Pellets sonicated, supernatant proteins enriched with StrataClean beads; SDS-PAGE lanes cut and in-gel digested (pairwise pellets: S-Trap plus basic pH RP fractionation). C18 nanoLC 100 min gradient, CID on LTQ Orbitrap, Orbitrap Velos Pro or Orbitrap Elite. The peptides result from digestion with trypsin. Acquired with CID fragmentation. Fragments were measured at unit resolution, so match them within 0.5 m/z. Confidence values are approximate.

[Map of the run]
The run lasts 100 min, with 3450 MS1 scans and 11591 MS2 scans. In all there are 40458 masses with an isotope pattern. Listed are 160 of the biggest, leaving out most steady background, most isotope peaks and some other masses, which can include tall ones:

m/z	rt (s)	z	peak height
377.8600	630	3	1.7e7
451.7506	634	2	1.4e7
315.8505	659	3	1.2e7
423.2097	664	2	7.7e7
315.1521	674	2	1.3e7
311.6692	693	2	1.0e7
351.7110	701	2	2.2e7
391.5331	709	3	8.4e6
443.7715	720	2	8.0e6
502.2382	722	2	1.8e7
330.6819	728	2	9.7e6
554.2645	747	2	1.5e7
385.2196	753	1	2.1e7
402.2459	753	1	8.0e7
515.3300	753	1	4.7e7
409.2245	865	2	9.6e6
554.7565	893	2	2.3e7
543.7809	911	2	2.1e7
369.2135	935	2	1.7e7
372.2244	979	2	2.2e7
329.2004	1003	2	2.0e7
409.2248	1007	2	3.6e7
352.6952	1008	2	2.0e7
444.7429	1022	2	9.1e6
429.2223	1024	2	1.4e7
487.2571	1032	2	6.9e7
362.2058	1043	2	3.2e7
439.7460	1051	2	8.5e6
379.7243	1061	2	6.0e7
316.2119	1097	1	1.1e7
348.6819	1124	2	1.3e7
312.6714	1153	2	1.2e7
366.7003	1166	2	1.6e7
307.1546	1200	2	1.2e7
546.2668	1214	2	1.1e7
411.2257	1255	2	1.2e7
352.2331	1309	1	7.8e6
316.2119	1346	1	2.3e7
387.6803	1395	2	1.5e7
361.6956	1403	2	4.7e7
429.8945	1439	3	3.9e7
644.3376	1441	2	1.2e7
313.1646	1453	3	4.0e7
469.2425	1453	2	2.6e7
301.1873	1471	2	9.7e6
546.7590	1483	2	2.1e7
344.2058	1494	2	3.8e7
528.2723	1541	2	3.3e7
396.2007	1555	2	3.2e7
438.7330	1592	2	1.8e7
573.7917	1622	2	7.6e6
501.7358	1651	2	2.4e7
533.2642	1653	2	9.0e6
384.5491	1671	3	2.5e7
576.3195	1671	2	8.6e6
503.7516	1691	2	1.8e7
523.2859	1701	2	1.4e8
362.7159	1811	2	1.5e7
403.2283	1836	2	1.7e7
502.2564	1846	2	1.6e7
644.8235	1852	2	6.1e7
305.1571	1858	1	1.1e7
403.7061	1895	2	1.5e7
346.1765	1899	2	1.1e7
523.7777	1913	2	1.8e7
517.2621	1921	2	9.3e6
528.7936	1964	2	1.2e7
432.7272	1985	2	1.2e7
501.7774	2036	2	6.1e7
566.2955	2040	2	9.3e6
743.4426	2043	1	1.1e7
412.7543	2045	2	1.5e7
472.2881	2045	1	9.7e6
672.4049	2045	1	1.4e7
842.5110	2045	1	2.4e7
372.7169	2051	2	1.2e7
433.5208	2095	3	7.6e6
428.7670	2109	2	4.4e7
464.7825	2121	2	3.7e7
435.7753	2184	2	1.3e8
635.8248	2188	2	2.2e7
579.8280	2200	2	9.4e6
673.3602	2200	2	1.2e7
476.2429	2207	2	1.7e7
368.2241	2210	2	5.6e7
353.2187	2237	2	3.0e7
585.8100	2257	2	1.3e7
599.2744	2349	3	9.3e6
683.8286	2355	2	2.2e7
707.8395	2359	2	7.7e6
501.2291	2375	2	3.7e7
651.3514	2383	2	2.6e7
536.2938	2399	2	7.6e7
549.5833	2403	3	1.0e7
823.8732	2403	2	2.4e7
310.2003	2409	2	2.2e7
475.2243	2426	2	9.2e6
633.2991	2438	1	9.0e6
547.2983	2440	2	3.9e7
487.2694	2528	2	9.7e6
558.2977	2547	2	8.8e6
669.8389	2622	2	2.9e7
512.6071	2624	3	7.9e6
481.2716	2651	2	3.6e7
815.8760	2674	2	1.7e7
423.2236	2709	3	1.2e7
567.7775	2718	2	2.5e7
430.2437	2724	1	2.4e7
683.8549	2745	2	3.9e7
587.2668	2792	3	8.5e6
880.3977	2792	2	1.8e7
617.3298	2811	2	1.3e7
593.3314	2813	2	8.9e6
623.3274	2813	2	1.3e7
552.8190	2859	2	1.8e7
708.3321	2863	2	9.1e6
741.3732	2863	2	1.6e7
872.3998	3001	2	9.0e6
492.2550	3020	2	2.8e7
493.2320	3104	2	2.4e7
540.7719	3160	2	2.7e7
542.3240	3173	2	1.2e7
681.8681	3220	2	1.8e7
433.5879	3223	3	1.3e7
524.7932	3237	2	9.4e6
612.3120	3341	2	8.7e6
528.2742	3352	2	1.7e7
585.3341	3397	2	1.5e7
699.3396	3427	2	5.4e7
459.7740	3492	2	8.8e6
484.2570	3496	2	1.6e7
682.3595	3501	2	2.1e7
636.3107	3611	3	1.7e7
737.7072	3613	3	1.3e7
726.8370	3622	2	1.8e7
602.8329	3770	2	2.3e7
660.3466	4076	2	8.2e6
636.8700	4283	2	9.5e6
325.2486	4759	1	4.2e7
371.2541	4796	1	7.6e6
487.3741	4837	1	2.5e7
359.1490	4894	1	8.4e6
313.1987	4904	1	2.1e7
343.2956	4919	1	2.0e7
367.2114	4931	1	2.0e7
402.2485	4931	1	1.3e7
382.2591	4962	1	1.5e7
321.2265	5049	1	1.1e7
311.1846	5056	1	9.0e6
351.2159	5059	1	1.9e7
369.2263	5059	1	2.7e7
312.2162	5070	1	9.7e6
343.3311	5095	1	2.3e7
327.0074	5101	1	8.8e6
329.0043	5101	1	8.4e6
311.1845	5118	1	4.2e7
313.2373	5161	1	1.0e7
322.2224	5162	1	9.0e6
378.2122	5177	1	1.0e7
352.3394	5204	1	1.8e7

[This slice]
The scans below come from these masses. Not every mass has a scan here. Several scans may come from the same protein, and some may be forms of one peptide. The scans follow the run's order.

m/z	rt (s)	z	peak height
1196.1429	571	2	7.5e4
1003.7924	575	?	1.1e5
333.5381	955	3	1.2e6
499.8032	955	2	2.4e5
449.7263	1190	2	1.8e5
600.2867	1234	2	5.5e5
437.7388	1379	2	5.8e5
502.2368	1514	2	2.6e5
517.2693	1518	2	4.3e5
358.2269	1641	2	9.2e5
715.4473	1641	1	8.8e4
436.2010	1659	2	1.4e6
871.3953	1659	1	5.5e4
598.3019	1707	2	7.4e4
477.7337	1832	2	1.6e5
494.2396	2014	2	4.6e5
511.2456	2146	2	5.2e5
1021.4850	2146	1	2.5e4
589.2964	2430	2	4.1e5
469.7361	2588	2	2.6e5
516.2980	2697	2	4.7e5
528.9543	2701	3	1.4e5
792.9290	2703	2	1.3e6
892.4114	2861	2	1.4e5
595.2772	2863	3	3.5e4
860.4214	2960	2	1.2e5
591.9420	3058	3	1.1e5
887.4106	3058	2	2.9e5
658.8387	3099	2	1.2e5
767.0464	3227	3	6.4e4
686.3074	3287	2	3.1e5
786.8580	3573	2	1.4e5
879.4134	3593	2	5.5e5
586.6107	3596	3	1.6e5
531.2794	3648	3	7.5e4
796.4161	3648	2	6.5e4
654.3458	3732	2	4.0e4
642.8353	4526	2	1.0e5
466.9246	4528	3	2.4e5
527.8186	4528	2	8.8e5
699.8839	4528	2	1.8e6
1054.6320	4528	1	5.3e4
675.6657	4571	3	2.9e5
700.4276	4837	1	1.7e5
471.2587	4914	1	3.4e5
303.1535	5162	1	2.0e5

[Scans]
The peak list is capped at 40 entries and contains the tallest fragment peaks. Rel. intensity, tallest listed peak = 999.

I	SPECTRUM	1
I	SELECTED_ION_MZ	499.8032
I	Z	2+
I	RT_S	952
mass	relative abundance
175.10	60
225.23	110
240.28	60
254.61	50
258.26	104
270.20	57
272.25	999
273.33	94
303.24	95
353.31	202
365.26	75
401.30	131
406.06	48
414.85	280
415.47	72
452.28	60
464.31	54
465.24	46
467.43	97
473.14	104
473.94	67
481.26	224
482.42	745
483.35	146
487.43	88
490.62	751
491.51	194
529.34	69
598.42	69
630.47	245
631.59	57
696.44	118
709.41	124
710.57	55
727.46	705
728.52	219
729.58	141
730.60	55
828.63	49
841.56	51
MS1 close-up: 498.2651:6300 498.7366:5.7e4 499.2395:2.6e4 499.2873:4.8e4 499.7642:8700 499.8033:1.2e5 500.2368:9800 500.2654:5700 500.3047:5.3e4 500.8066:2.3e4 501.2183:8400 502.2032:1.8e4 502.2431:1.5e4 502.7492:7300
Peptide call: VAVVTKEPR [0.99]
From: Phosphoribosylformylglycinamidine synthase (SAMN02745229_03150, A0A1M6BFQ8, Butyrivibrio fibrisolvens)
Ion assignments: 272.25: y2, 490.62: prec-18^2, 727.46: b7, 414.85: y7^2, 630.47: y5, 728.52: b7 13C, 401.30: y3, 709.41: b7-18, 365.26: y6^2, 529.34: y4, 598.42: b6, 175.10: y1, 452.28: b5-18, 631.59: y5 13C, 270.20: b3, 828.63: y7

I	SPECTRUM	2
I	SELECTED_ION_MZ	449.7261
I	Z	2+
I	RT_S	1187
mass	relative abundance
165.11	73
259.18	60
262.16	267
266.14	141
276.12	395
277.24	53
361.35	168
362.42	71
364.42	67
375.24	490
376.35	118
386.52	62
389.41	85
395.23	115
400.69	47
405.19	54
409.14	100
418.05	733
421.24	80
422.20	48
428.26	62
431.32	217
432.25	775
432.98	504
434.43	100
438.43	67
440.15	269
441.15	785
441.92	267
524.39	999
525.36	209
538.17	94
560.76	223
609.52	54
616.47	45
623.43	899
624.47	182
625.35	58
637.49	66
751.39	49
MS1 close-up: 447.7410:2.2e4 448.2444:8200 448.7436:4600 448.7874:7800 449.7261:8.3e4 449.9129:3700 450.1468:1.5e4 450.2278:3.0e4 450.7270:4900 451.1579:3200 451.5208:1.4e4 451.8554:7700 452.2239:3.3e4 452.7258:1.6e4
Peptide call: M(+15.99)QVYVSR [0.99]
From: Lysine--tRNA ligase (lysS, A0A1M5ZXE0, Butyrivibrio fibrisolvens)
Ion assignments: 524.39: y4, 623.43: y5, 441.15: prec-18^2, 375.24: b3, 276.12: b2, 262.16: y2, 525.36: y4 13C, 624.47: y5 13C, 361.35: y3, 376.35: b3 13C, 538.17: b4, 637.49: b5, 259.18: b2-17, 751.39: y6

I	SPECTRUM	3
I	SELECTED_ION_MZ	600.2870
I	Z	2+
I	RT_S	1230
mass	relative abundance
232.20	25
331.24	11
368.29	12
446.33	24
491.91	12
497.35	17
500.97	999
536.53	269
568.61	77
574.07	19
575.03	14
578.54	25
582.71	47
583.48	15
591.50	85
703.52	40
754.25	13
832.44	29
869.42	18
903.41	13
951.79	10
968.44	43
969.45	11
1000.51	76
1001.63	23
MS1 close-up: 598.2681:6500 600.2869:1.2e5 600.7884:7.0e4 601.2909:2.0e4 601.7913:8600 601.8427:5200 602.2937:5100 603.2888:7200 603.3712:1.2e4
Peptide call: GAAPAEEQDVGR [0.99]
From: Lysine--tRNA ligase (lysS, A0A1M5ZXE0, Butyrivibrio fibrisolvens)
Ion assignments: 500.97: y9^2, 536.53: y10^2, 591.50: prec-18^2, 1000.51: y9, 968.44: b10, 703.52: y6, 832.44: y7, 232.20: y2, 446.33: y4, 1001.63: y9 13C, 869.42: b9, 497.35: b6, 368.29: b5, 969.45: b10 13C, 331.24: y3

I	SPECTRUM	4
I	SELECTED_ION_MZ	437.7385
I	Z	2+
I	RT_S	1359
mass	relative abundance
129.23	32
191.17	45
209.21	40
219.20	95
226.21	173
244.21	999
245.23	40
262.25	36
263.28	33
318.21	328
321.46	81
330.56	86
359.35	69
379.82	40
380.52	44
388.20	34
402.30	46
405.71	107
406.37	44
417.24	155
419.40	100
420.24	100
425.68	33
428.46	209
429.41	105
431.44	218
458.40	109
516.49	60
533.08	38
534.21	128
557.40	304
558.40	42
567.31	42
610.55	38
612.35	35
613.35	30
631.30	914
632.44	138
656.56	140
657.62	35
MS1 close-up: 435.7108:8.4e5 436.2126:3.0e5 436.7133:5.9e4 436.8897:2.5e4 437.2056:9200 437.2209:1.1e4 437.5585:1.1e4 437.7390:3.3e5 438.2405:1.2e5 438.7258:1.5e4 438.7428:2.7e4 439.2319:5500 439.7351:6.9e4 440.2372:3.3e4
Peptide call: M(+15.99)AVVVDPK [0.99]
From: Phosphoribosylformylglycinamidine synthase (SAMN02745229_03150, A0A1M6BFQ8, Butyrivibrio fibrisolvens)
Ion assignments: 244.21: y2, 631.30: b6, 318.21: b3, 557.40: y5, 226.21: y2-18, 417.24: b4, 656.56: y6, 632.44: b6 13C, 458.40: y4, 219.20: b2, 359.35: y3, 516.49: b5, 191.17: a2, 558.40: y5 13C, 657.62: y6 13C, 129.23: y1-18

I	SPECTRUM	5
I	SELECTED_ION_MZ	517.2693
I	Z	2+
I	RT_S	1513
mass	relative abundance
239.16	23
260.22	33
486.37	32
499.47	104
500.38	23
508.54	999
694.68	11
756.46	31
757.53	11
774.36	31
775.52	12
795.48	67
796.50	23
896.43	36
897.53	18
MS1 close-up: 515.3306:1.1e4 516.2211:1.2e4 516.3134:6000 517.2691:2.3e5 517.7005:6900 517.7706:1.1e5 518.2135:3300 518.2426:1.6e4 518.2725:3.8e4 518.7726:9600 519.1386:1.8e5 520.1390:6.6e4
Peptide call: HTTFGTELK [0.99]
From: Phosphoribosylformylglycinamidine synthase (SAMN02745229_03150, A0A1M6BFQ8, Butyrivibrio fibrisolvens)
Ion assignments: 508.54: prec-18^2, 795.48: y7, 896.43: y8, 260.22: y2, 756.46: b7-18, 774.36: b7, 796.50: y7 13C, 239.16: b2, 897.53: y8 13C, 775.52: b7 13C, 757.53: b7-18 13C

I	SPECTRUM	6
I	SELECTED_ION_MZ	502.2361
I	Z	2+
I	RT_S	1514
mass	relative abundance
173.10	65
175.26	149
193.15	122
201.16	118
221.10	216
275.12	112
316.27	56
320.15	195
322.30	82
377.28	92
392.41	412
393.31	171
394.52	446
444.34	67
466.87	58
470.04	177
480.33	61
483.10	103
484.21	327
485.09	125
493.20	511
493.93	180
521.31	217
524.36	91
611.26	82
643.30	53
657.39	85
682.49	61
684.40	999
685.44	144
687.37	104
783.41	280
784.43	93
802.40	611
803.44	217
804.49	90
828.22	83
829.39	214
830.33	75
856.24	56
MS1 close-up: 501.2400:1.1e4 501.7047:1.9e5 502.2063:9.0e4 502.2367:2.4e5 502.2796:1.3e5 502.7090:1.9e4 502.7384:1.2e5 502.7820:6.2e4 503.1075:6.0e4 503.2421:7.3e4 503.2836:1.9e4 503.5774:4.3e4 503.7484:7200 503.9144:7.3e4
Peptide call: GYVYQAM(+15.99)R [0.99]
From: Phosphoribosylformylglycinamidine synthase (SAMN02745229_03150, A0A1M6BFQ8, Butyrivibrio fibrisolvens)
Ion assignments: 684.40: y5, 493.20: prec-18^2, 392.41: y6^2, 783.41: y6, 521.31: y4, 221.10: b2, 829.39: b7, 320.15: b3, 175.26: y1, 685.44: y5 13C, 193.15: a2, 784.43: y6 13C, 322.30: y2, 611.26: b5, 830.33: b7 13C, 682.49: b6

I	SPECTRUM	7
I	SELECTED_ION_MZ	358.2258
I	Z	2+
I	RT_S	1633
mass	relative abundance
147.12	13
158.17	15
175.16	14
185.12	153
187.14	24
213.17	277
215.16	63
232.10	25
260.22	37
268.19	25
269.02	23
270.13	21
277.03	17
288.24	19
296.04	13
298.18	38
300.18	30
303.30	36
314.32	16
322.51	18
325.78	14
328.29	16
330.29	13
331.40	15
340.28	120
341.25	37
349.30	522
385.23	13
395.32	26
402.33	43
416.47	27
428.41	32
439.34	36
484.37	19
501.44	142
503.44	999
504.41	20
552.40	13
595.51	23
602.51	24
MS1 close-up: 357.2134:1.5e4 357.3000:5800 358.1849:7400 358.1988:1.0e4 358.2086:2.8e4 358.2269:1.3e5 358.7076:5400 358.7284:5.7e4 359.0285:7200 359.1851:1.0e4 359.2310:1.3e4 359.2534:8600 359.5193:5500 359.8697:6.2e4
Peptide call: IVSIAGR [0.90]
From: Lysine--tRNA ligase (lysS, A0A1M5ZXE0, Butyrivibrio fibrisolvens)
Ion assignments: 503.44: y5, 349.30: prec-18^2, 213.17: b2, 185.12: a2, 215.16: y2-17, 303.30: y3, 300.18: b3, 416.47: y4, 395.32: b4-18, 232.10: y2, 602.51: y6, 504.41: y5 13C

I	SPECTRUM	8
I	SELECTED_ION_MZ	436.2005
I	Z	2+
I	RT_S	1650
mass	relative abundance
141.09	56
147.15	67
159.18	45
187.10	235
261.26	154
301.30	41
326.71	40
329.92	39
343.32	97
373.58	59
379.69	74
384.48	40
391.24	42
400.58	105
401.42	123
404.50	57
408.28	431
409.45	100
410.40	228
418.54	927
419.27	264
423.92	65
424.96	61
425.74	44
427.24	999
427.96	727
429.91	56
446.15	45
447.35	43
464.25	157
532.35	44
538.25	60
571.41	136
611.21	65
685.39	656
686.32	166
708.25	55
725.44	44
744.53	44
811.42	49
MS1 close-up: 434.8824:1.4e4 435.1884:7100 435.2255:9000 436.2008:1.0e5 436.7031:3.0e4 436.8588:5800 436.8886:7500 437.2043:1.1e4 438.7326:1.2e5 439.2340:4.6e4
Peptide call: ADNYFNK [0.99]
From: Phosphoribosylformylglycinamidine synthase (SAMN02745229_03150, A0A1M6BFQ8, Butyrivibrio fibrisolvens)
Ion assignments: 427.24: prec-18^2, 685.39: y5, 408.28: y3, 187.10: b2, 686.32: y5 13C, 464.25: b4, 261.26: y2, 571.41: y4, 400.58: y6^2, 409.45: y3 13C, 343.32: y5^2, 147.15: y1, 611.21: b5, 708.25: b6-17, 159.18: a2, 446.15: b4-18, 725.44: b6, 391.24: y3-17, 301.30: b3

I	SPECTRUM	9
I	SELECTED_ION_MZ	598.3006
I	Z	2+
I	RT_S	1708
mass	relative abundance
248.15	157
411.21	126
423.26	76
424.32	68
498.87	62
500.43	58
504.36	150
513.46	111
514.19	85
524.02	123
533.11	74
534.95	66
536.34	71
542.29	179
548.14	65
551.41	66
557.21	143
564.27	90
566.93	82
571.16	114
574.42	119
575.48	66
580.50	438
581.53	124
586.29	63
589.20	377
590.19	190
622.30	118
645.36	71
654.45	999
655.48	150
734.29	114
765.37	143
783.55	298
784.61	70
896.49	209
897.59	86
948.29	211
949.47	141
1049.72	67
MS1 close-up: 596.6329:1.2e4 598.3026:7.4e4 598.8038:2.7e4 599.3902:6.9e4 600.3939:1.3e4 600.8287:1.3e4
Peptide call: GLEIEPGHDTK [0.99]
From: Lysine--tRNA ligase (lysS, A0A1M5ZXE0, Butyrivibrio fibrisolvens)
Ion assignments: 654.45: y6, 589.20: prec-18^2, 783.55: y7, 948.29: b9, 896.49: y8, 542.29: b5, 248.15: y2, 655.48: y6 13C, 504.36: y9-18^2, 765.37: y7-18, 557.21: y5, 949.47: b9 13C, 513.46: y9^2, 897.59: y8 13C, 784.61: y7 13C, 1049.72: b10, 500.43: y4

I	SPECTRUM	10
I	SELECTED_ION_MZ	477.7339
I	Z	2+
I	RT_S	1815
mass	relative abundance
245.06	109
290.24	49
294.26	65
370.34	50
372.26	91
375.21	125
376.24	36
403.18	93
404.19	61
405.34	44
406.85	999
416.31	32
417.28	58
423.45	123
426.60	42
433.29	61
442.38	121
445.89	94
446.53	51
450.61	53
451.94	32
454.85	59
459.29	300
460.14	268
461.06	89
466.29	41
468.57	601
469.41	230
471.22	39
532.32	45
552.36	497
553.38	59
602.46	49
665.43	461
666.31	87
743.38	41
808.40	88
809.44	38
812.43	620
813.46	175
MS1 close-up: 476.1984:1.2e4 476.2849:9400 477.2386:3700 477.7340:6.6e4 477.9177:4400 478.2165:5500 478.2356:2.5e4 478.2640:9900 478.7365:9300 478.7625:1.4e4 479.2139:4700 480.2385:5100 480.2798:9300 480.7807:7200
Peptide call: AAFIEEM(+15.99)K [0.99]
From: Phosphoribosylformylglycinamidine synthase (SAMN02745229_03150, A0A1M6BFQ8, Butyrivibrio fibrisolvens)
Ion assignments: 406.85: y6^2, 812.43: y6, 468.57: prec-18^2, 552.36: y4, 665.43: y5, 813.46: y6 13C, 423.45: y3, 442.38: y7^2, 403.18: b4, 808.40: b7, 666.31: y5 13C, 294.26: y2, 553.38: y4 13C, 290.24: b3, 532.32: b5, 809.44: b7 13C

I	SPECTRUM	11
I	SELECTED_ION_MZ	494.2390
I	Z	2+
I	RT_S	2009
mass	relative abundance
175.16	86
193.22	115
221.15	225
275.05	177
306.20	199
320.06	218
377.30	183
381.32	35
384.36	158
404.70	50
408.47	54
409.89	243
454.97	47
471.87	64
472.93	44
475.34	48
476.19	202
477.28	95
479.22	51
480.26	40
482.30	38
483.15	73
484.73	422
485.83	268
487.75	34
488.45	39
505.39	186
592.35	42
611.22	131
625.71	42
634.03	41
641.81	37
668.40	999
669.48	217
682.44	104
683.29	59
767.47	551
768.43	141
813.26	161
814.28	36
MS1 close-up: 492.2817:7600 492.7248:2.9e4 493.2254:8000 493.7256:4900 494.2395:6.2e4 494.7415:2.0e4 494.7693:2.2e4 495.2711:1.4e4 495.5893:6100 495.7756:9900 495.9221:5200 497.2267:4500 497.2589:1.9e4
Against scan 6, this peptide measures about 15.99 Da lighter. Recurring here: scan 6's b2, b3, b5, b6 and y1. Moved by the same mass: scan 6's b7 to 813.26, y2 to 306.20, y4 to 505.39, y5 to 668.40, y6 to 767.47.
Peptide call: GYVYQAMR [0.99]
From: Phosphoribosylformylglycinamidine synthase (SAMN02745229_03150, A0A1M6BFQ8, Butyrivibrio fibrisolvens)
Ion assignments: 668.40: y5, 767.47: y6, 221.15: b2, 320.06: b3, 669.48: y5 13C, 306.20: y2, 505.39: y4, 377.30: y3, 813.26: b7, 384.36: y6^2, 768.43: y6 13C, 611.22: b5, 193.22: a2, 682.44: b6, 175.16: y1, 483.15: b4, 683.29: b6 13C, 814.28: b7 13C

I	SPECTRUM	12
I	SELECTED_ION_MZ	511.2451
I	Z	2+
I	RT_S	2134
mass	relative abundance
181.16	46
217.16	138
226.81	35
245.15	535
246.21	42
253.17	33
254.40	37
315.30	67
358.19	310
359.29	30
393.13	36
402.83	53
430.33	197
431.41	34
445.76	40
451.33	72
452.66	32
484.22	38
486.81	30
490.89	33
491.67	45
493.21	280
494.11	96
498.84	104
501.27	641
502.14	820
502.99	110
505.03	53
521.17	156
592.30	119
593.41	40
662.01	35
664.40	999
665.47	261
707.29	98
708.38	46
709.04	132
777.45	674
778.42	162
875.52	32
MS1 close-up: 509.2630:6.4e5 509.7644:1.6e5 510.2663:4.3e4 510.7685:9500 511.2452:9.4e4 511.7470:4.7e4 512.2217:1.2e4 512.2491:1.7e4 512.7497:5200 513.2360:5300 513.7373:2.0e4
Peptide call: DELYADPAK [0.99]
From: Phosphoribosylformylglycinamidine synthase (SAMN02745229_03150, A0A1M6BFQ8, Butyrivibrio fibrisolvens)
Ion assignments: 664.40: y6, 502.14: prec-18^2, 777.45: y7, 501.27: y5, 245.15: b2, 358.19: b3, 493.21: a4, 665.47: y6 13C, 430.33: y4, 778.42: y7 13C, 521.17: b4, 217.16: a2, 592.30: b5, 707.29: b6, 315.30: y3, 708.38: b6 13C, 593.41: b5 13C, 484.22: y5-17, 431.41: y4 13C, 875.52: b8, 359.29: b3 13C

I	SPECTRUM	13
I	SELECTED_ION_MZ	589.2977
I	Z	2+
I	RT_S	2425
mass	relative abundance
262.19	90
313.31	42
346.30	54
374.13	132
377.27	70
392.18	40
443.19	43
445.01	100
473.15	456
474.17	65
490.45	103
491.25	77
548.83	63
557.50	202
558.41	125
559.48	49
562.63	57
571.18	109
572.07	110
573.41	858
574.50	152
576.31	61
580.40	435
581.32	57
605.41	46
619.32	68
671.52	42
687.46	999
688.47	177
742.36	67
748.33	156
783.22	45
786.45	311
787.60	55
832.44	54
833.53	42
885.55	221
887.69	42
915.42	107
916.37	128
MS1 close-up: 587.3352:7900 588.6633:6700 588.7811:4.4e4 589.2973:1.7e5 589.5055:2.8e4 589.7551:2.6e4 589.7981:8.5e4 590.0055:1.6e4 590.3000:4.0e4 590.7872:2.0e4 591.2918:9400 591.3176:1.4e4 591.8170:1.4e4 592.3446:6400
Peptide call: EYVVNPVDSR [0.99]
From: Phosphoribosylformylglycinamidine synthase (SAMN02745229_03150, A0A1M6BFQ8, Butyrivibrio fibrisolvens)
Ion assignments: 687.46: y6, 573.41: y5, 473.15: b4-18, 580.40: prec-18^2, 786.45: y7, 885.55: y8, 688.47: y6 13C, 574.50: y5 13C, 374.13: b3-18, 916.37: b8, 262.19: y2, 377.27: y3, 474.17: b4-18 13C, 787.60: y7 13C, 605.41: b5, 392.18: b3

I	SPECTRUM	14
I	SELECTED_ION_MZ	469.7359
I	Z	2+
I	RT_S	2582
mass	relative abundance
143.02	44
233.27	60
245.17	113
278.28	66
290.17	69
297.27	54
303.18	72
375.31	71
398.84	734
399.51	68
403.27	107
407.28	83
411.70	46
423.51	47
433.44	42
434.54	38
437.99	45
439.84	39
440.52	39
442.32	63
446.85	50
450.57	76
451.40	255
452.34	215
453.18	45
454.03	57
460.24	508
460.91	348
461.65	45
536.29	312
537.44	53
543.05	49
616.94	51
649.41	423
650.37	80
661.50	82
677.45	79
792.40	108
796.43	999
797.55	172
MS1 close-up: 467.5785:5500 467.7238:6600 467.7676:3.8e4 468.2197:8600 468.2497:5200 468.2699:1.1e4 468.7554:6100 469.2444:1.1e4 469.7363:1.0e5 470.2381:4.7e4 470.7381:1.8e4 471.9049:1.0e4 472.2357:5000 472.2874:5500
Relative to scan 10, the neutral mass is about 16.00 Da lighter. Shared peaks include scan 10's b3 and b4. Moved by the same mass: scan 10's b7 to 792.40, y2 to 278.28, y3 to 407.28, y4 to 536.29, y5 to 649.41.
Peptide call: AAFIEEMK [0.99]
From: Phosphoribosylformylglycinamidine synthase (SAMN02745229_03150, A0A1M6BFQ8, Butyrivibrio fibrisolvens)
Ion assignments: 796.43: y6, 398.84: y6^2, 460.24: prec-18^2, 649.41: y5, 536.29: y4, 797.55: y6 13C, 792.40: b7, 403.27: b4, 407.28: y3, 661.50: b6, 650.37: y5 13C, 375.31: a4, 290.17: b3, 278.28: y2, 537.44: y4 13C, 143.02: b2

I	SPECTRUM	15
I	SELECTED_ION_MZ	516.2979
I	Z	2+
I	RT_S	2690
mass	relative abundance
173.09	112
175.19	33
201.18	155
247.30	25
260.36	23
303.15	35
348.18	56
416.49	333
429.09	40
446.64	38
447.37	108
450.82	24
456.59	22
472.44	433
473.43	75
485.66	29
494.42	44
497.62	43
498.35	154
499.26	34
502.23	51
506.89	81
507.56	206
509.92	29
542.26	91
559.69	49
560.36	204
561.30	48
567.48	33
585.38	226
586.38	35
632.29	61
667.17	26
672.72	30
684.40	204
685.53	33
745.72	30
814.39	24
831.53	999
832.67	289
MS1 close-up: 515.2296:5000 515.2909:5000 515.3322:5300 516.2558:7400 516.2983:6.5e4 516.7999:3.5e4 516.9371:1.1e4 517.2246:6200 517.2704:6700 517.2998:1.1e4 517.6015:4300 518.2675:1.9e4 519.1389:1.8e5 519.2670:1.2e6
Peptide call: unassigned

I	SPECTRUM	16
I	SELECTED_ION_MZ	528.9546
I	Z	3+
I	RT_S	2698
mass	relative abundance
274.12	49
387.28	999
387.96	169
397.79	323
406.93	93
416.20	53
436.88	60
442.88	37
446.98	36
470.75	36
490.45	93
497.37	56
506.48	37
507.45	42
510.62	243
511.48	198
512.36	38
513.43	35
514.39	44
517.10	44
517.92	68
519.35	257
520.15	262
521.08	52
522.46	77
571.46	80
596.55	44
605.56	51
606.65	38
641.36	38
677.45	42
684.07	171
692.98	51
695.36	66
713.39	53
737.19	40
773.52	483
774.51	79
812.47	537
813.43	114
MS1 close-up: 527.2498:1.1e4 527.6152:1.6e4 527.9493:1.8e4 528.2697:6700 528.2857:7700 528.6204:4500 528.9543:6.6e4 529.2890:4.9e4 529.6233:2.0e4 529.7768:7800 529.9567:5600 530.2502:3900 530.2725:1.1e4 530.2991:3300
Peptide call: VTGAADPTVPVSETLK [0.90]
From: Phosphoribosylformylglycinamidine synthase (SAMN02745229_03150, A0A1M6BFQ8, Butyrivibrio fibrisolvens)
Ion assignments: 387.28: y7^2, 812.47: b9, 773.52: y7, 397.79: b9-18^2, 684.07: y14-18^2, 813.43: b9 13C, 406.93: b9^2, 490.45: y4, 774.51: y7 13C, 695.36: b8-18, 436.88: y8^2, 497.37: b6-18, 713.39: b8, 692.98: y14^2

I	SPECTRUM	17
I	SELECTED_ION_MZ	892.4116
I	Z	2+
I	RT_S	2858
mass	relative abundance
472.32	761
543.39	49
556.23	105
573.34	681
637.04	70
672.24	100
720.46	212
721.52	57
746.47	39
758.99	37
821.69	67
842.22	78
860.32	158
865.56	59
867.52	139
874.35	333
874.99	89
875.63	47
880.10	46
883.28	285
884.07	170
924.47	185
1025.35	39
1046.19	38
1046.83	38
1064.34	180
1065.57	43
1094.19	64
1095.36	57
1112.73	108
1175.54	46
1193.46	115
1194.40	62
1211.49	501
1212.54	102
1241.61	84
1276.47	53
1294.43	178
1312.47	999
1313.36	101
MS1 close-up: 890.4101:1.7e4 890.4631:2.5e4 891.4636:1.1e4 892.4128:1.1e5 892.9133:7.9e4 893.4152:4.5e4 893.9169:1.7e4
Peptide call: AAEAAEESTGFFTPNNK [0.99]
From: Lysine--tRNA ligase (lysS, A0A1M5ZXE0, Butyrivibrio fibrisolvens)
Ion assignments: 1312.47: b13, 472.32: y4, 573.34: y5, 1211.49: b12, 883.28: prec-18^2, 720.46: y6, 924.47: y8, 1064.34: b11, 1294.43: b13-18, 860.32: b9, 867.52: y7, 1193.46: b12-18, 1112.73: y10, 556.23: y5-17, 1212.54: b12 13C, 1313.36: b13 13C, 672.24: b7, 1241.61: y11, 842.22: b9-18, 821.69: y15^2, 1194.40: b12-18 13C, 543.39: b6, 1025.35: y9

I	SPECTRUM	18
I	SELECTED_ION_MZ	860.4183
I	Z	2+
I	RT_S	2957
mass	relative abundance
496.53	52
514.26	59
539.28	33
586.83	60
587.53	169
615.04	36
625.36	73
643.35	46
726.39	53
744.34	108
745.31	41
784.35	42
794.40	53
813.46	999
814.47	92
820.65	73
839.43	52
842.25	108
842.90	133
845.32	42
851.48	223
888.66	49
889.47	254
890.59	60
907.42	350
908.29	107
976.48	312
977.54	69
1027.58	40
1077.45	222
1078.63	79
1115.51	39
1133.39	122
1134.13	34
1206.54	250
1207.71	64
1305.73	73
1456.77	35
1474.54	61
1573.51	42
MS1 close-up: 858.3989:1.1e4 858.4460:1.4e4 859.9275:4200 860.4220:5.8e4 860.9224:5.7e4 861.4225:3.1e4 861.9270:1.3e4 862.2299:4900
Peptide call: AETLVETYPEPEDVK [0.99]
From: Phosphoribosylformylglycinamidine synthase (SAMN02745229_03150, A0A1M6BFQ8, Butyrivibrio fibrisolvens)
Ion assignments: 813.46: y7, 907.42: b8, 976.48: y8, 889.47: b8-18, 1206.54: y10, 851.48: prec-18^2, 1077.45: y9, 587.53: y5, 1133.39: b10, 744.34: b7, 908.29: b8 13C, 814.47: y7 13C, 1078.63: y9 13C, 1305.73: y11, 625.36: b6-18, 977.54: y8 13C, 1207.71: y10 13C, 1474.54: b13, 890.59: b8-18 13C, 514.26: b5, 726.39: b7-18, 643.35: b6, 1573.51: b14, 745.31: b7 13C, 1115.51: b10-18, 1456.77: b13-18, 539.28: y9^2

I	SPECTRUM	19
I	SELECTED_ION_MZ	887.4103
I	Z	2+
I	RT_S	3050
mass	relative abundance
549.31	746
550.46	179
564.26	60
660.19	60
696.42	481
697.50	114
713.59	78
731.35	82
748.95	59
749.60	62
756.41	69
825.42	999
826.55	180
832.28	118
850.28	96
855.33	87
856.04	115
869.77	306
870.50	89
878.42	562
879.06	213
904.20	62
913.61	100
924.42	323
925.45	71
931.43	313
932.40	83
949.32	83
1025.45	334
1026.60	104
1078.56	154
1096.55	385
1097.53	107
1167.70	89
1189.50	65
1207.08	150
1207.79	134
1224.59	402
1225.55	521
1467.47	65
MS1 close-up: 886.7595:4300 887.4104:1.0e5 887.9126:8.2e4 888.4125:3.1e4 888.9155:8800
Peptide call: FDSSIGAATVEM(+15.99)PYGGR [0.99]
From: Phosphoribosylformylglycinamidine synthase (SAMN02745229_03150, A0A1M6BFQ8, Butyrivibrio fibrisolvens)
Ion assignments: 825.42: y7, 549.31: y5, 878.42: prec-18^2, 1225.55: b12, 696.42: y6, 1224.59: y12, 1096.55: y10, 1025.45: y9, 924.42: y8, 931.43: b10-18, 826.55: y7 13C, 550.46: y5 13C, 1078.56: b11, 697.50: y6 13C, 1097.53: y10 13C, 1026.60: y9 13C, 850.28: b9, 1167.70: y11, 932.40: b10-18 13C, 731.35: b8-18, 925.45: y8 13C, 756.41: y15^2

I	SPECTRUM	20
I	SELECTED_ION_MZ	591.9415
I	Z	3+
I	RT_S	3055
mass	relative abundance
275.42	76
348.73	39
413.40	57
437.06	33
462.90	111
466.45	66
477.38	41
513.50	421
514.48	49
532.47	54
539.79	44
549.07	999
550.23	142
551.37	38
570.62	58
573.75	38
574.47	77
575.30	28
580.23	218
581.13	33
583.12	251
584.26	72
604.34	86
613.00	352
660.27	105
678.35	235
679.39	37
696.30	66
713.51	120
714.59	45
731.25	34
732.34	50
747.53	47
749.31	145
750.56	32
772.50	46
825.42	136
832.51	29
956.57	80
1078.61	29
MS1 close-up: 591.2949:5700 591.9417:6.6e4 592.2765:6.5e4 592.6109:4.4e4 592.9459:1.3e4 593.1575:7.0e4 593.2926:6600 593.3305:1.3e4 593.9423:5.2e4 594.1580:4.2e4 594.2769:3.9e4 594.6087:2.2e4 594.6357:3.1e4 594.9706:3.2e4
Peptide call: FDSSIGAATVEM(+15.99)PYGGR [0.99]
From: Phosphoribosylformylglycinamidine synthase (SAMN02745229_03150, A0A1M6BFQ8, Butyrivibrio fibrisolvens)
Ion assignments: 549.07: y10^2 or y5, 513.50: y9^2, 613.00: y12^2, 678.35: b7, 749.31: b8, 825.42: y7, 462.90: y8^2, 660.27: b7-18 or y13-18^2, 696.30: y6, 348.73: y6^2, 679.39: b7 13C, 437.06: b4

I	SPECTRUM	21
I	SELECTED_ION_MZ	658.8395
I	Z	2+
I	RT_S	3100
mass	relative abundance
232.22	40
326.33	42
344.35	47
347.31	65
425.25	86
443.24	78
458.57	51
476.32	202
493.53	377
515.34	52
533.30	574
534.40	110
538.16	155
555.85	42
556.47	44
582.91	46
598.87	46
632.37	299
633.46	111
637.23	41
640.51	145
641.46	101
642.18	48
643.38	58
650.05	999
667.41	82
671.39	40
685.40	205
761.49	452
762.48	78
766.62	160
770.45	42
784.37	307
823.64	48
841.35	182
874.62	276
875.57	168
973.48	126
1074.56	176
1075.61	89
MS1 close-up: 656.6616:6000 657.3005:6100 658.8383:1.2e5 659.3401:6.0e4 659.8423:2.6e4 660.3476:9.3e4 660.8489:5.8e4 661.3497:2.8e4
Peptide call: LETVLEVGEDGR [0.99]
From: Lysine--tRNA ligase (lysS, A0A1M5ZXE0, Butyrivibrio fibrisolvens)
Ion assignments: 650.05: prec-18^2, 533.30: y5, 761.49: y7, 784.37: b7, 632.37: y6, 874.62: y8, 685.40: b6, 476.32: y4, 841.35: b8, 1074.56: y10, 875.57: y8 13C, 766.62: b7-18, 538.16: y10^2 or b5-18, 973.48: y9, 633.46: y6 13C, 534.40: y5 13C, 1075.61: y10 13C, 425.25: b4-18, 667.41: b6-18, 762.48: y7 13C, 443.24: b4, 347.31: y3, 515.34: y5-18, 823.64: b8-18, 344.35: b3, 556.47: b5, 326.33: b3-18, 232.22: y2

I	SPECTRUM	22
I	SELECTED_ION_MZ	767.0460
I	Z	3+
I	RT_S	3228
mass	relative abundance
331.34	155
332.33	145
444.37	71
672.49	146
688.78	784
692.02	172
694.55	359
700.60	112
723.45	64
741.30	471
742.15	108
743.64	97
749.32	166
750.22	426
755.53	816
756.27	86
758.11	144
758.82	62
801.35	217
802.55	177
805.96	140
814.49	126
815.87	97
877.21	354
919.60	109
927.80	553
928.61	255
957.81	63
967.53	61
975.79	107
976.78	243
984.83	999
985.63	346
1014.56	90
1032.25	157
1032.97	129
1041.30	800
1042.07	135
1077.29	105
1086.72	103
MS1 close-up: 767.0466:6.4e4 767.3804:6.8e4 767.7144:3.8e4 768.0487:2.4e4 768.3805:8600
Peptide call: AFLNTN(+0.98)GAHQETNVEVEIPSK [0.55] / AFLNTNGAHQ(+0.98)ETNVEVEIPSK [0.25] / AFLNTNGAHQETN(+0.98)VEVEIPSK [0.05] / something else [0.15]
Same sequence; the site is what is uncertain.
From: Phosphoribosylformylglycinamidine synthase (SAMN02745229_03150, A0A1M6BFQ8, Butyrivibrio fibrisolvens)
Ion assignments (best match): 984.83: y18^2, 755.53: y13^2, 1041.30: y19^2, 927.80: y17^2, 750.22: b14^2, 694.55: y19^3, 877.21: y16^2, 1032.25: y19-18^2, 331.34: y3, 672.49: y6, 814.49: b15^2, 700.60: b13^2, 919.60: b17-18^2, 1077.29: b20^2, 743.64: y20^3, 1014.56: y9, 444.37: y4

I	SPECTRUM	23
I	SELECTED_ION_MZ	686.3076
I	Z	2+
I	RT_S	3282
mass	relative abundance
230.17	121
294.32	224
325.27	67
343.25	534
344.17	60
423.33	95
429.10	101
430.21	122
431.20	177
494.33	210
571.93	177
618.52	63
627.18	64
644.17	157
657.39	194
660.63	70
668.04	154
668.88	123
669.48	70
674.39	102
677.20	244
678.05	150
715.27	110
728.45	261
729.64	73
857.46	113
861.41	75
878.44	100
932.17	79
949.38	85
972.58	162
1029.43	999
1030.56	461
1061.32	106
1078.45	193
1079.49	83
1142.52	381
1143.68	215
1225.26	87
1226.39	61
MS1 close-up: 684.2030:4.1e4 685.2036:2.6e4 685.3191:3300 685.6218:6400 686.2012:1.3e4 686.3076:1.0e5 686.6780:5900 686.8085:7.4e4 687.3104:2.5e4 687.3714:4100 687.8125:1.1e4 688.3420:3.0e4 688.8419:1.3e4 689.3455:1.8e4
Peptide call: NDLGDEAYAEFK [0.99]
From: Lysine--tRNA ligase (lysS, A0A1M5ZXE0, Butyrivibrio fibrisolvens)
Ion assignments: 1029.43: y9, 343.25: b3, 1030.56: y9 13C, 1142.52: y10, 728.45: y6, 677.20: prec-18^2, 294.32: y2, 1143.68: y10 13C, 494.33: y4, 657.39: y5, 1078.45: b10, 571.93: y10^2, 972.58: y8, 644.17: b6, 230.17: b2, 857.46: y7, 715.27: b7, 878.44: b8, 423.33: y3, 949.38: b9, 1079.49: b10 13C, 861.41: b8-17, 729.64: y6 13C, 325.27: b3-18, 627.18: b6-17

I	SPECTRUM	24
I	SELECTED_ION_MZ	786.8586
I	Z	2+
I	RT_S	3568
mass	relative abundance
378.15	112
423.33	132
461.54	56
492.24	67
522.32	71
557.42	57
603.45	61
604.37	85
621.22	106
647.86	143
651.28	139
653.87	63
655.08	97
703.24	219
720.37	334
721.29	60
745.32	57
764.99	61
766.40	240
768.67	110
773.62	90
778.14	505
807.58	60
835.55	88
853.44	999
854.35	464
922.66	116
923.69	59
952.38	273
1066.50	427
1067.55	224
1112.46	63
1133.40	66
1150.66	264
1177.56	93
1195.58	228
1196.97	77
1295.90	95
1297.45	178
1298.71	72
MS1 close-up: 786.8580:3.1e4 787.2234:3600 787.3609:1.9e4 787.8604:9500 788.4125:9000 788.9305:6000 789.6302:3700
Peptide call: YDVENVSDEVFEK [0.99]
From: Phosphoribosylformylglycinamidine synthase (SAMN02745229_03150, A0A1M6BFQ8, Butyrivibrio fibrisolvens)
Ion assignments: 853.44: y7, 778.14: prec-18^2, 854.35: y7 13C, 1066.50: y9, 720.37: b6, 952.38: y8, 1150.66: b10, 766.40: y6, 1195.58: y10, 1067.55: y9 13C, 703.24: b6-17, 1297.45: b11, 647.86: y11^2, 651.28: y5, 423.33: y3, 378.15: b3, 621.22: b5, 1177.56: y10-18, 835.55: y7-18, 604.37: b5-17, 522.32: y4, 1133.40: b10-17, 603.45: b5-18, 807.58: b7, 721.29: b6 13C

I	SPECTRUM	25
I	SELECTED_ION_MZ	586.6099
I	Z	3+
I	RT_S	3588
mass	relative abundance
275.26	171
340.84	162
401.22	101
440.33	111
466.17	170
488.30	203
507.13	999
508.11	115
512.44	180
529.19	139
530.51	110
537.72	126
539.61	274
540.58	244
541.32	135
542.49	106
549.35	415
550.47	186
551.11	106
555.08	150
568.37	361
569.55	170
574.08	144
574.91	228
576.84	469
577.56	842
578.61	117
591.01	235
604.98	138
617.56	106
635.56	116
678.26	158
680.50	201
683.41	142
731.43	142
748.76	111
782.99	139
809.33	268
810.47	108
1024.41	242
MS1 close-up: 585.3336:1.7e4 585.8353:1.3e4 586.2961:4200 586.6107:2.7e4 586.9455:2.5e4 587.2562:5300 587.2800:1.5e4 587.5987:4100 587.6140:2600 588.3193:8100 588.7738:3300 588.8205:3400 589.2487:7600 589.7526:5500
Compared with scan 20, the neutral mass is about 15.99 Da lighter. Recurring here: that scan's b7. Moved by the same mass, divided by the ion's charge: scan 20's y6 to 680.50, y6^2 to 340.84, y7 to 809.33, y12^2 to 604.98.
Peptide call: FDSSIGAATVEMPYGGR [0.90]
From: Phosphoribosylformylglycinamidine synthase (SAMN02745229_03150, A0A1M6BFQ8, Butyrivibrio fibrisolvens)
Ion assignments: 549.35: y5, 809.33: y7, 680.50: y6, 550.47: y5 13C, 275.26: y5^2, 340.84: y6^2, 678.26: b7, 731.43: b8-18, 604.98: y12^2, 748.76: y15^2, 810.47: y7 13C

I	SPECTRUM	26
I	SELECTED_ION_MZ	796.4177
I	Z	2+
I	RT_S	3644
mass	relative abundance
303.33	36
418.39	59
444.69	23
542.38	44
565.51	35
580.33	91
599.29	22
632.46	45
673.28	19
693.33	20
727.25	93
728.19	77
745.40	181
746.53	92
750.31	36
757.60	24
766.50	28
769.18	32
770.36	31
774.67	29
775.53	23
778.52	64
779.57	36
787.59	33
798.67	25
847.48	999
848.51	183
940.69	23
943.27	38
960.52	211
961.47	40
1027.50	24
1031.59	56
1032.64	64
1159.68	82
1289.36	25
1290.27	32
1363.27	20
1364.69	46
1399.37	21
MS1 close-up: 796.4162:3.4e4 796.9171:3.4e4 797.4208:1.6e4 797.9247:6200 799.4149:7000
Peptide call: VFSVQALPGQFDQR [0.99]
From: Phosphoribosylformylglycinamidine synthase (SAMN02745229_03150, A0A1M6BFQ8, Butyrivibrio fibrisolvens)
Ion assignments: 847.48: y7, 960.52: y8, 848.51: y7 13C, 745.40: b7, 727.25: b7-18, 746.53: b7 13C, 580.33: y10^2, 1159.68: y10, 418.39: y3, 1031.59: y9, 632.46: b6, 961.47: y8 13C, 303.33: y2, 750.31: y6, 565.51: y4, 787.59: prec-18^2, 1027.50: b10, 693.33: y5

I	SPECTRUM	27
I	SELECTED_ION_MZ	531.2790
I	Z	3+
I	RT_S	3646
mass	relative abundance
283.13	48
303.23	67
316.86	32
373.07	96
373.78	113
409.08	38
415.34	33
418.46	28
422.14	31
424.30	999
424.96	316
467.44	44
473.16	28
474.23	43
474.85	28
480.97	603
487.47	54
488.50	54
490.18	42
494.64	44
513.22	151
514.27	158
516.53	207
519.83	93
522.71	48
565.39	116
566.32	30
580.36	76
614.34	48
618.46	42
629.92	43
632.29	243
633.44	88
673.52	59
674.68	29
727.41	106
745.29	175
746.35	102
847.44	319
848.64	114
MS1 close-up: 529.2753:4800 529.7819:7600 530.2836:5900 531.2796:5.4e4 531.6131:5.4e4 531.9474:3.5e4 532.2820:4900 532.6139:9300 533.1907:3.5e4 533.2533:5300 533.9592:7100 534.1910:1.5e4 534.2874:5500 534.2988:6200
The same neutral mass as scan 26, in a different charge state and at about the same time. Recurring here: scan 26's b6, b7, y2, y4, y7 and y10^2.
Peptide call: VFSVQALPGQFDQR [0.99]
From: Phosphoribosylformylglycinamidine synthase (SAMN02745229_03150, A0A1M6BFQ8, Butyrivibrio fibrisolvens)
Ion assignments: 424.30: y7^2, 480.97: y8^2, 847.44: y7, 632.29: b6, 516.53: y9^2, 745.29: b7, 514.27: b10^2, 565.39: y4, 727.41: b7-18, 746.35: b7 13C, 373.07: b7^2, 633.44: b6 13C, 580.36: y10^2, 303.23: y2, 673.52: y12^2, 614.34: b6-18, 629.92: y11^2, 566.32: y4 13C

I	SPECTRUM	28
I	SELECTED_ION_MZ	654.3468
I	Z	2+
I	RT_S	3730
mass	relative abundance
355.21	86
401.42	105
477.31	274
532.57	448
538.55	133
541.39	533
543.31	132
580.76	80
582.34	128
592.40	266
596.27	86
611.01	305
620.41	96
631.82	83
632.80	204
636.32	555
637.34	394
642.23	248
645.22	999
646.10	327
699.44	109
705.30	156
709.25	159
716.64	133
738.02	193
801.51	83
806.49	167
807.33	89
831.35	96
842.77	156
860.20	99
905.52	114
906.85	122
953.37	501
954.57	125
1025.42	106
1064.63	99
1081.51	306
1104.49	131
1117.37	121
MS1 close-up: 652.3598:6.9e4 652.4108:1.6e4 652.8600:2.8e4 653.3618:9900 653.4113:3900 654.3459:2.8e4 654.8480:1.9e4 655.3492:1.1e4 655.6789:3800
Peptide call: LLQFTLDDGTGK [0.99]
From: Lysine--tRNA ligase (lysS, A0A1M5ZXE0, Butyrivibrio fibrisolvens)
Ion assignments: 645.22: prec-18^2, 541.39: y10^2, 953.37: y9, 1081.51: y10, 477.31: y5, 592.40: y6, 806.49: y8, 705.30: y7, 716.64: b6, 1104.49: b10, 954.57: y9 13C, 699.44: b6-17, 831.35: b7, 807.33: y8 13C, 355.21: b3

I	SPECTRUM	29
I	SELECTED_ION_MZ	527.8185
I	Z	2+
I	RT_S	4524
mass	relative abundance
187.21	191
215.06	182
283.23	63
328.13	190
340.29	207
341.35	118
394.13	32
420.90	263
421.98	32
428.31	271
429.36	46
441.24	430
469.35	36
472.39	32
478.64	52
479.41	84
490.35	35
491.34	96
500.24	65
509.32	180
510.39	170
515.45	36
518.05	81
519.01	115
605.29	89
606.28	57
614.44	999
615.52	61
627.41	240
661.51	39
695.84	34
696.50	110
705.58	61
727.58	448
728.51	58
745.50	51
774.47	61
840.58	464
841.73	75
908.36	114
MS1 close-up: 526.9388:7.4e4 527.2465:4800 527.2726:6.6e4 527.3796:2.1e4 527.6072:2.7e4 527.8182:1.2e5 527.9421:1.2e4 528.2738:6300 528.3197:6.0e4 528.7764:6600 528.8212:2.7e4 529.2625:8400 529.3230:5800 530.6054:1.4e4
Peptide call: DVLLWPALK [0.99]
From: Lysine--tRNA ligase (lysS, A0A1M5ZXE0, Butyrivibrio fibrisolvens)
Ion assignments: 614.44: y5, 840.58: y7, 727.58: y6, 441.24: b4, 428.31: y4, 420.90: y7^2, 627.41: b5, 187.21: a2, 328.13: b3, 215.06: b2, 519.01: prec-18^2, 908.36: b8, 696.50: a6, 841.73: y7 13C, 615.52: y5 13C, 728.51: y6 13C, 429.36: y4 13C

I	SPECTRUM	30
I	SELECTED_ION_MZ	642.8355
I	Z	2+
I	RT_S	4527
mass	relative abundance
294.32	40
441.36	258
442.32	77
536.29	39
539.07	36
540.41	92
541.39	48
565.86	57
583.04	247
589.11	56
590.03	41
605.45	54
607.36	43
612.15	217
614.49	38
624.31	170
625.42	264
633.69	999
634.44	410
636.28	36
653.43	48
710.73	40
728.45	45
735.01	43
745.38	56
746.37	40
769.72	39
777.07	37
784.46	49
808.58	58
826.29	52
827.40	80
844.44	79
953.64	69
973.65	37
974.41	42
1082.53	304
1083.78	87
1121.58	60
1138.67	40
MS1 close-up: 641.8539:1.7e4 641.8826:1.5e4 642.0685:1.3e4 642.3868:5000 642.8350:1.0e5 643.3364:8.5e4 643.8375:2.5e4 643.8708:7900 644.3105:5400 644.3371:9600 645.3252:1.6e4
Peptide call: TTENWLVFFK [0.99]
From: Phosphoribosylformylglycinamidine synthase (SAMN02745229_03150, A0A1M6BFQ8, Butyrivibrio fibrisolvens)
Ion assignments: 633.69: prec-18^2, 1082.53: y8, 441.36: y3, 540.41: y4, 827.40: b7-17, 844.44: b7, 442.32: y3 13C, 953.64: y7, 1121.58: b9-17, 745.38: b6, 826.29: b7-18, 653.43: y5, 728.45: b6-17, 974.41: b8-17, 294.32: y2, 1138.67: b9, 973.65: b8-18

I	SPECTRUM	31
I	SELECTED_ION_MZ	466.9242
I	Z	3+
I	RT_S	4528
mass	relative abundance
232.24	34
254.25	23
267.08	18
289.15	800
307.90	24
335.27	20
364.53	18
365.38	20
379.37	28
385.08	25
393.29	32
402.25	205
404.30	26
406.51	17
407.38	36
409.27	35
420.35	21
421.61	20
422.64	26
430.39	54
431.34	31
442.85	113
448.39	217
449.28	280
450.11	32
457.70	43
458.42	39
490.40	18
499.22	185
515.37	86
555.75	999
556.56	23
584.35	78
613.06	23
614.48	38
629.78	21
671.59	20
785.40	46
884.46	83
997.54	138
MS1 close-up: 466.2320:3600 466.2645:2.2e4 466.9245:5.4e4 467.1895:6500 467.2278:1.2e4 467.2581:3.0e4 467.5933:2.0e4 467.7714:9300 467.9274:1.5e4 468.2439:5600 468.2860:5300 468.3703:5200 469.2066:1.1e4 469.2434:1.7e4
Peptide call: SSDPGDIIVLLGGR [0.99]
From: Phosphoribosylformylglycinamidine synthase (SAMN02745229_03150, A0A1M6BFQ8, Butyrivibrio fibrisolvens)
Ion assignments: 555.75: b11^2 or y11^2, 289.15: y3, 402.25: y4, 499.22: b10^2, 997.54: b10, 442.85: b9^2, 515.37: y5, 884.46: b9, 584.35: b12^2, 785.40: b8, 614.48: y6, 232.24: y2, 393.29: b8^2, 307.90: y6^2

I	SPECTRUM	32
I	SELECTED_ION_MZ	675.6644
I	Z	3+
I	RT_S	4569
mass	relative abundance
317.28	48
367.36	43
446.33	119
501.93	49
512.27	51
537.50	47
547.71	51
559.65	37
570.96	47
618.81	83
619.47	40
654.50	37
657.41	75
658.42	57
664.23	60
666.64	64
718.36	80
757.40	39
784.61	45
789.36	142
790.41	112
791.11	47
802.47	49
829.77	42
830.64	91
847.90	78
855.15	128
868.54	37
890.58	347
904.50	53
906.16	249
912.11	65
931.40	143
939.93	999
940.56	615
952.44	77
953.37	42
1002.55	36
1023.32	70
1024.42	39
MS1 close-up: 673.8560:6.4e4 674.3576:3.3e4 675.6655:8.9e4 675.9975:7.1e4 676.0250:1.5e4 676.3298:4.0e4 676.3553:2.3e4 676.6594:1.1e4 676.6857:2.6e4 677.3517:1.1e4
Peptide call: DVDQFLAYAAEENLEAVK [0.99]
From: Phosphoribosylformylglycinamidine synthase (SAMN02745229_03150, A0A1M6BFQ8, Butyrivibrio fibrisolvens)
Ion assignments: 939.93: b17^2, 890.58: b16^2, 906.16: y16^2, 931.40: y8, 789.36: b7, 855.15: b15^2, 446.33: y4, 618.81: y11^2, 718.36: b6, 952.44: b8, 512.27: b9^2, 802.47: y7, 501.93: y9^2, 317.28: y3, 537.50: y10^2, 953.37: b8 13C, 654.50: y12^2, 1002.55: y9

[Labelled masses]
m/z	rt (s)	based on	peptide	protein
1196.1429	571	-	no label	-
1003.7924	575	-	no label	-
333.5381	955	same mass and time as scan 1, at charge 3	VAVVTKEPR	Phosphoribosylformylglycinamidine synthase (A0A1M6BFQ8)
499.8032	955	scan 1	VAVVTKEPR	Phosphoribosylformylglycinamidine synthase (A0A1M6BFQ8)
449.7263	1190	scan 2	M(+15.99)QVYVSR	lysS
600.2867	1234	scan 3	GAAPAEEQDVGR	lysS
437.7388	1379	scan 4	M(+15.99)AVVVDPK	Phosphoribosylformylglycinamidine synthase (A0A1M6BFQ8)
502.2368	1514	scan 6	GYVYQAM(+15.99)R	Phosphoribosylformylglycinamidine synthase (A0A1M6BFQ8)
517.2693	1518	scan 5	HTTFGTELK	Phosphoribosylformylglycinamidine synthase (A0A1M6BFQ8)
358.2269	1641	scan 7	IVSIAGR	lysS
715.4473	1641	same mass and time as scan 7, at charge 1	IVSIAGR	lysS
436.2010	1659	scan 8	ADNYFNK	Phosphoribosylformylglycinamidine synthase (A0A1M6BFQ8)
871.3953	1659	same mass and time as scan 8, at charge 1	ADNYFNK	Phosphoribosylformylglycinamidine synthase (A0A1M6BFQ8)
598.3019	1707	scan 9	GLEIEPGHDTK	lysS
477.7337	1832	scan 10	AAFIEEM(+15.99)K	Phosphoribosylformylglycinamidine synthase (A0A1M6BFQ8)
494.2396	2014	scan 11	GYVYQAMR	Phosphoribosylformylglycinamidine synthase (A0A1M6BFQ8)
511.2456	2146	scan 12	DELYADPAK	Phosphoribosylformylglycinamidine synthase (A0A1M6BFQ8)
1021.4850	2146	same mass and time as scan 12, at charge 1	DELYADPAK	Phosphoribosylformylglycinamidine synthase (A0A1M6BFQ8)
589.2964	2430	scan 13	EYVVNPVDSR	Phosphoribosylformylglycinamidine synthase (A0A1M6BFQ8)
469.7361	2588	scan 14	AAFIEEMK	Phosphoribosylformylglycinamidine synthase (A0A1M6BFQ8)
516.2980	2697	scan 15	no label	-
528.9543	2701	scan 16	VTGAADPTVPVSETLK	Phosphoribosylformylglycinamidine synthase (A0A1M6BFQ8)
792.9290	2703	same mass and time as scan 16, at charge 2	VTGAADPTVPVSETLK	Phosphoribosylformylglycinamidine synthase (A0A1M6BFQ8)
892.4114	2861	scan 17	AAEAAEESTGFFTPNNK	lysS
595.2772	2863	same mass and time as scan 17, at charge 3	AAEAAEESTGFFTPNNK	lysS
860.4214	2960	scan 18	AETLVETYPEPEDVK	Phosphoribosylformylglycinamidine synthase (A0A1M6BFQ8)
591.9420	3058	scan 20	FDSSIGAATVEM(+15.99)PYGGR	Phosphoribosylformylglycinamidine synthase (A0A1M6BFQ8)
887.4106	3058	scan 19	FDSSIGAATVEM(+15.99)PYGGR	Phosphoribosylformylglycinamidine synthase (A0A1M6BFQ8)
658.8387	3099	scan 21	LETVLEVGEDGR	lysS
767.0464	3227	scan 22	AFLNTN(+0.98)GAHQETNVEVEIPSK (site uncertain)	Phosphoribosylformylglycinamidine synthase (A0A1M6BFQ8)
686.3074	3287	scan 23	NDLGDEAYAEFK	lysS
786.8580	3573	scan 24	YDVENVSDEVFEK	Phosphoribosylformylglycinamidine synthase (A0A1M6BFQ8)
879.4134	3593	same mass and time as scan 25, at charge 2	FDSSIGAATVEMPYGGR	Phosphoribosylformylglycinamidine synthase (A0A1M6BFQ8)
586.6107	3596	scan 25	FDSSIGAATVEMPYGGR	Phosphoribosylformylglycinamidine synthase (A0A1M6BFQ8)
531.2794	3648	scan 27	VFSVQALPGQFDQR	Phosphoribosylformylglycinamidine synthase (A0A1M6BFQ8)
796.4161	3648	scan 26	VFSVQALPGQFDQR	Phosphoribosylformylglycinamidine synthase (A0A1M6BFQ8)
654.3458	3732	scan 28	LLQFTLDDGTGK	lysS
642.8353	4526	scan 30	TTENWLVFFK	Phosphoribosylformylglycinamidine synthase (A0A1M6BFQ8)
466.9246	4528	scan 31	SSDPGDIIVLLGGR	Phosphoribosylformylglycinamidine synthase (A0A1M6BFQ8)
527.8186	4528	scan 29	DVLLWPALK	lysS
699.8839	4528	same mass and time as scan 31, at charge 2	SSDPGDIIVLLGGR	Phosphoribosylformylglycinamidine synthase (A0A1M6BFQ8)
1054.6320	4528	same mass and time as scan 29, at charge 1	DVLLWPALK	lysS
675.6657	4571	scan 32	DVDQFLAYAAEENLEAVK	Phosphoribosylformylglycinamidine synthase (A0A1M6BFQ8)
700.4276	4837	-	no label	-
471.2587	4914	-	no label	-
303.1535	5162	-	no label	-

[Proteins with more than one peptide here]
- Scans 1, 4, 5, 6, 8, 10, 11, 12, 13, 14, 16, 18, 19, 20, 22, 24, 25, 26, 27, 30, 31 and 32: 17 peptides of Phosphoribosylformylglycinamidine synthase (SAMN02745229_03150, A0A1M6BFQ8, Butyrivibrio fibrisolvens). These scans cover residues 42-54, 81-94, 135-144, 151-165, 227-235, 260-268, 320-329, 361-384, 445-458, 560-594, 610-637, 654-661 and 675-691 of its 1266 residues.
- Scans 2, 3, 7, 9, 17, 21, 23, 28 and 29: 9 peptides of Lysine--tRNA ligase (lysS, A0A1M5ZXE0, Butyrivibrio fibrisolvens). These scans cover residues 10-21, 62-73, 87-93, 115-133, 377-387, 513-521, 530-546 and 589-600 of its 671 residues.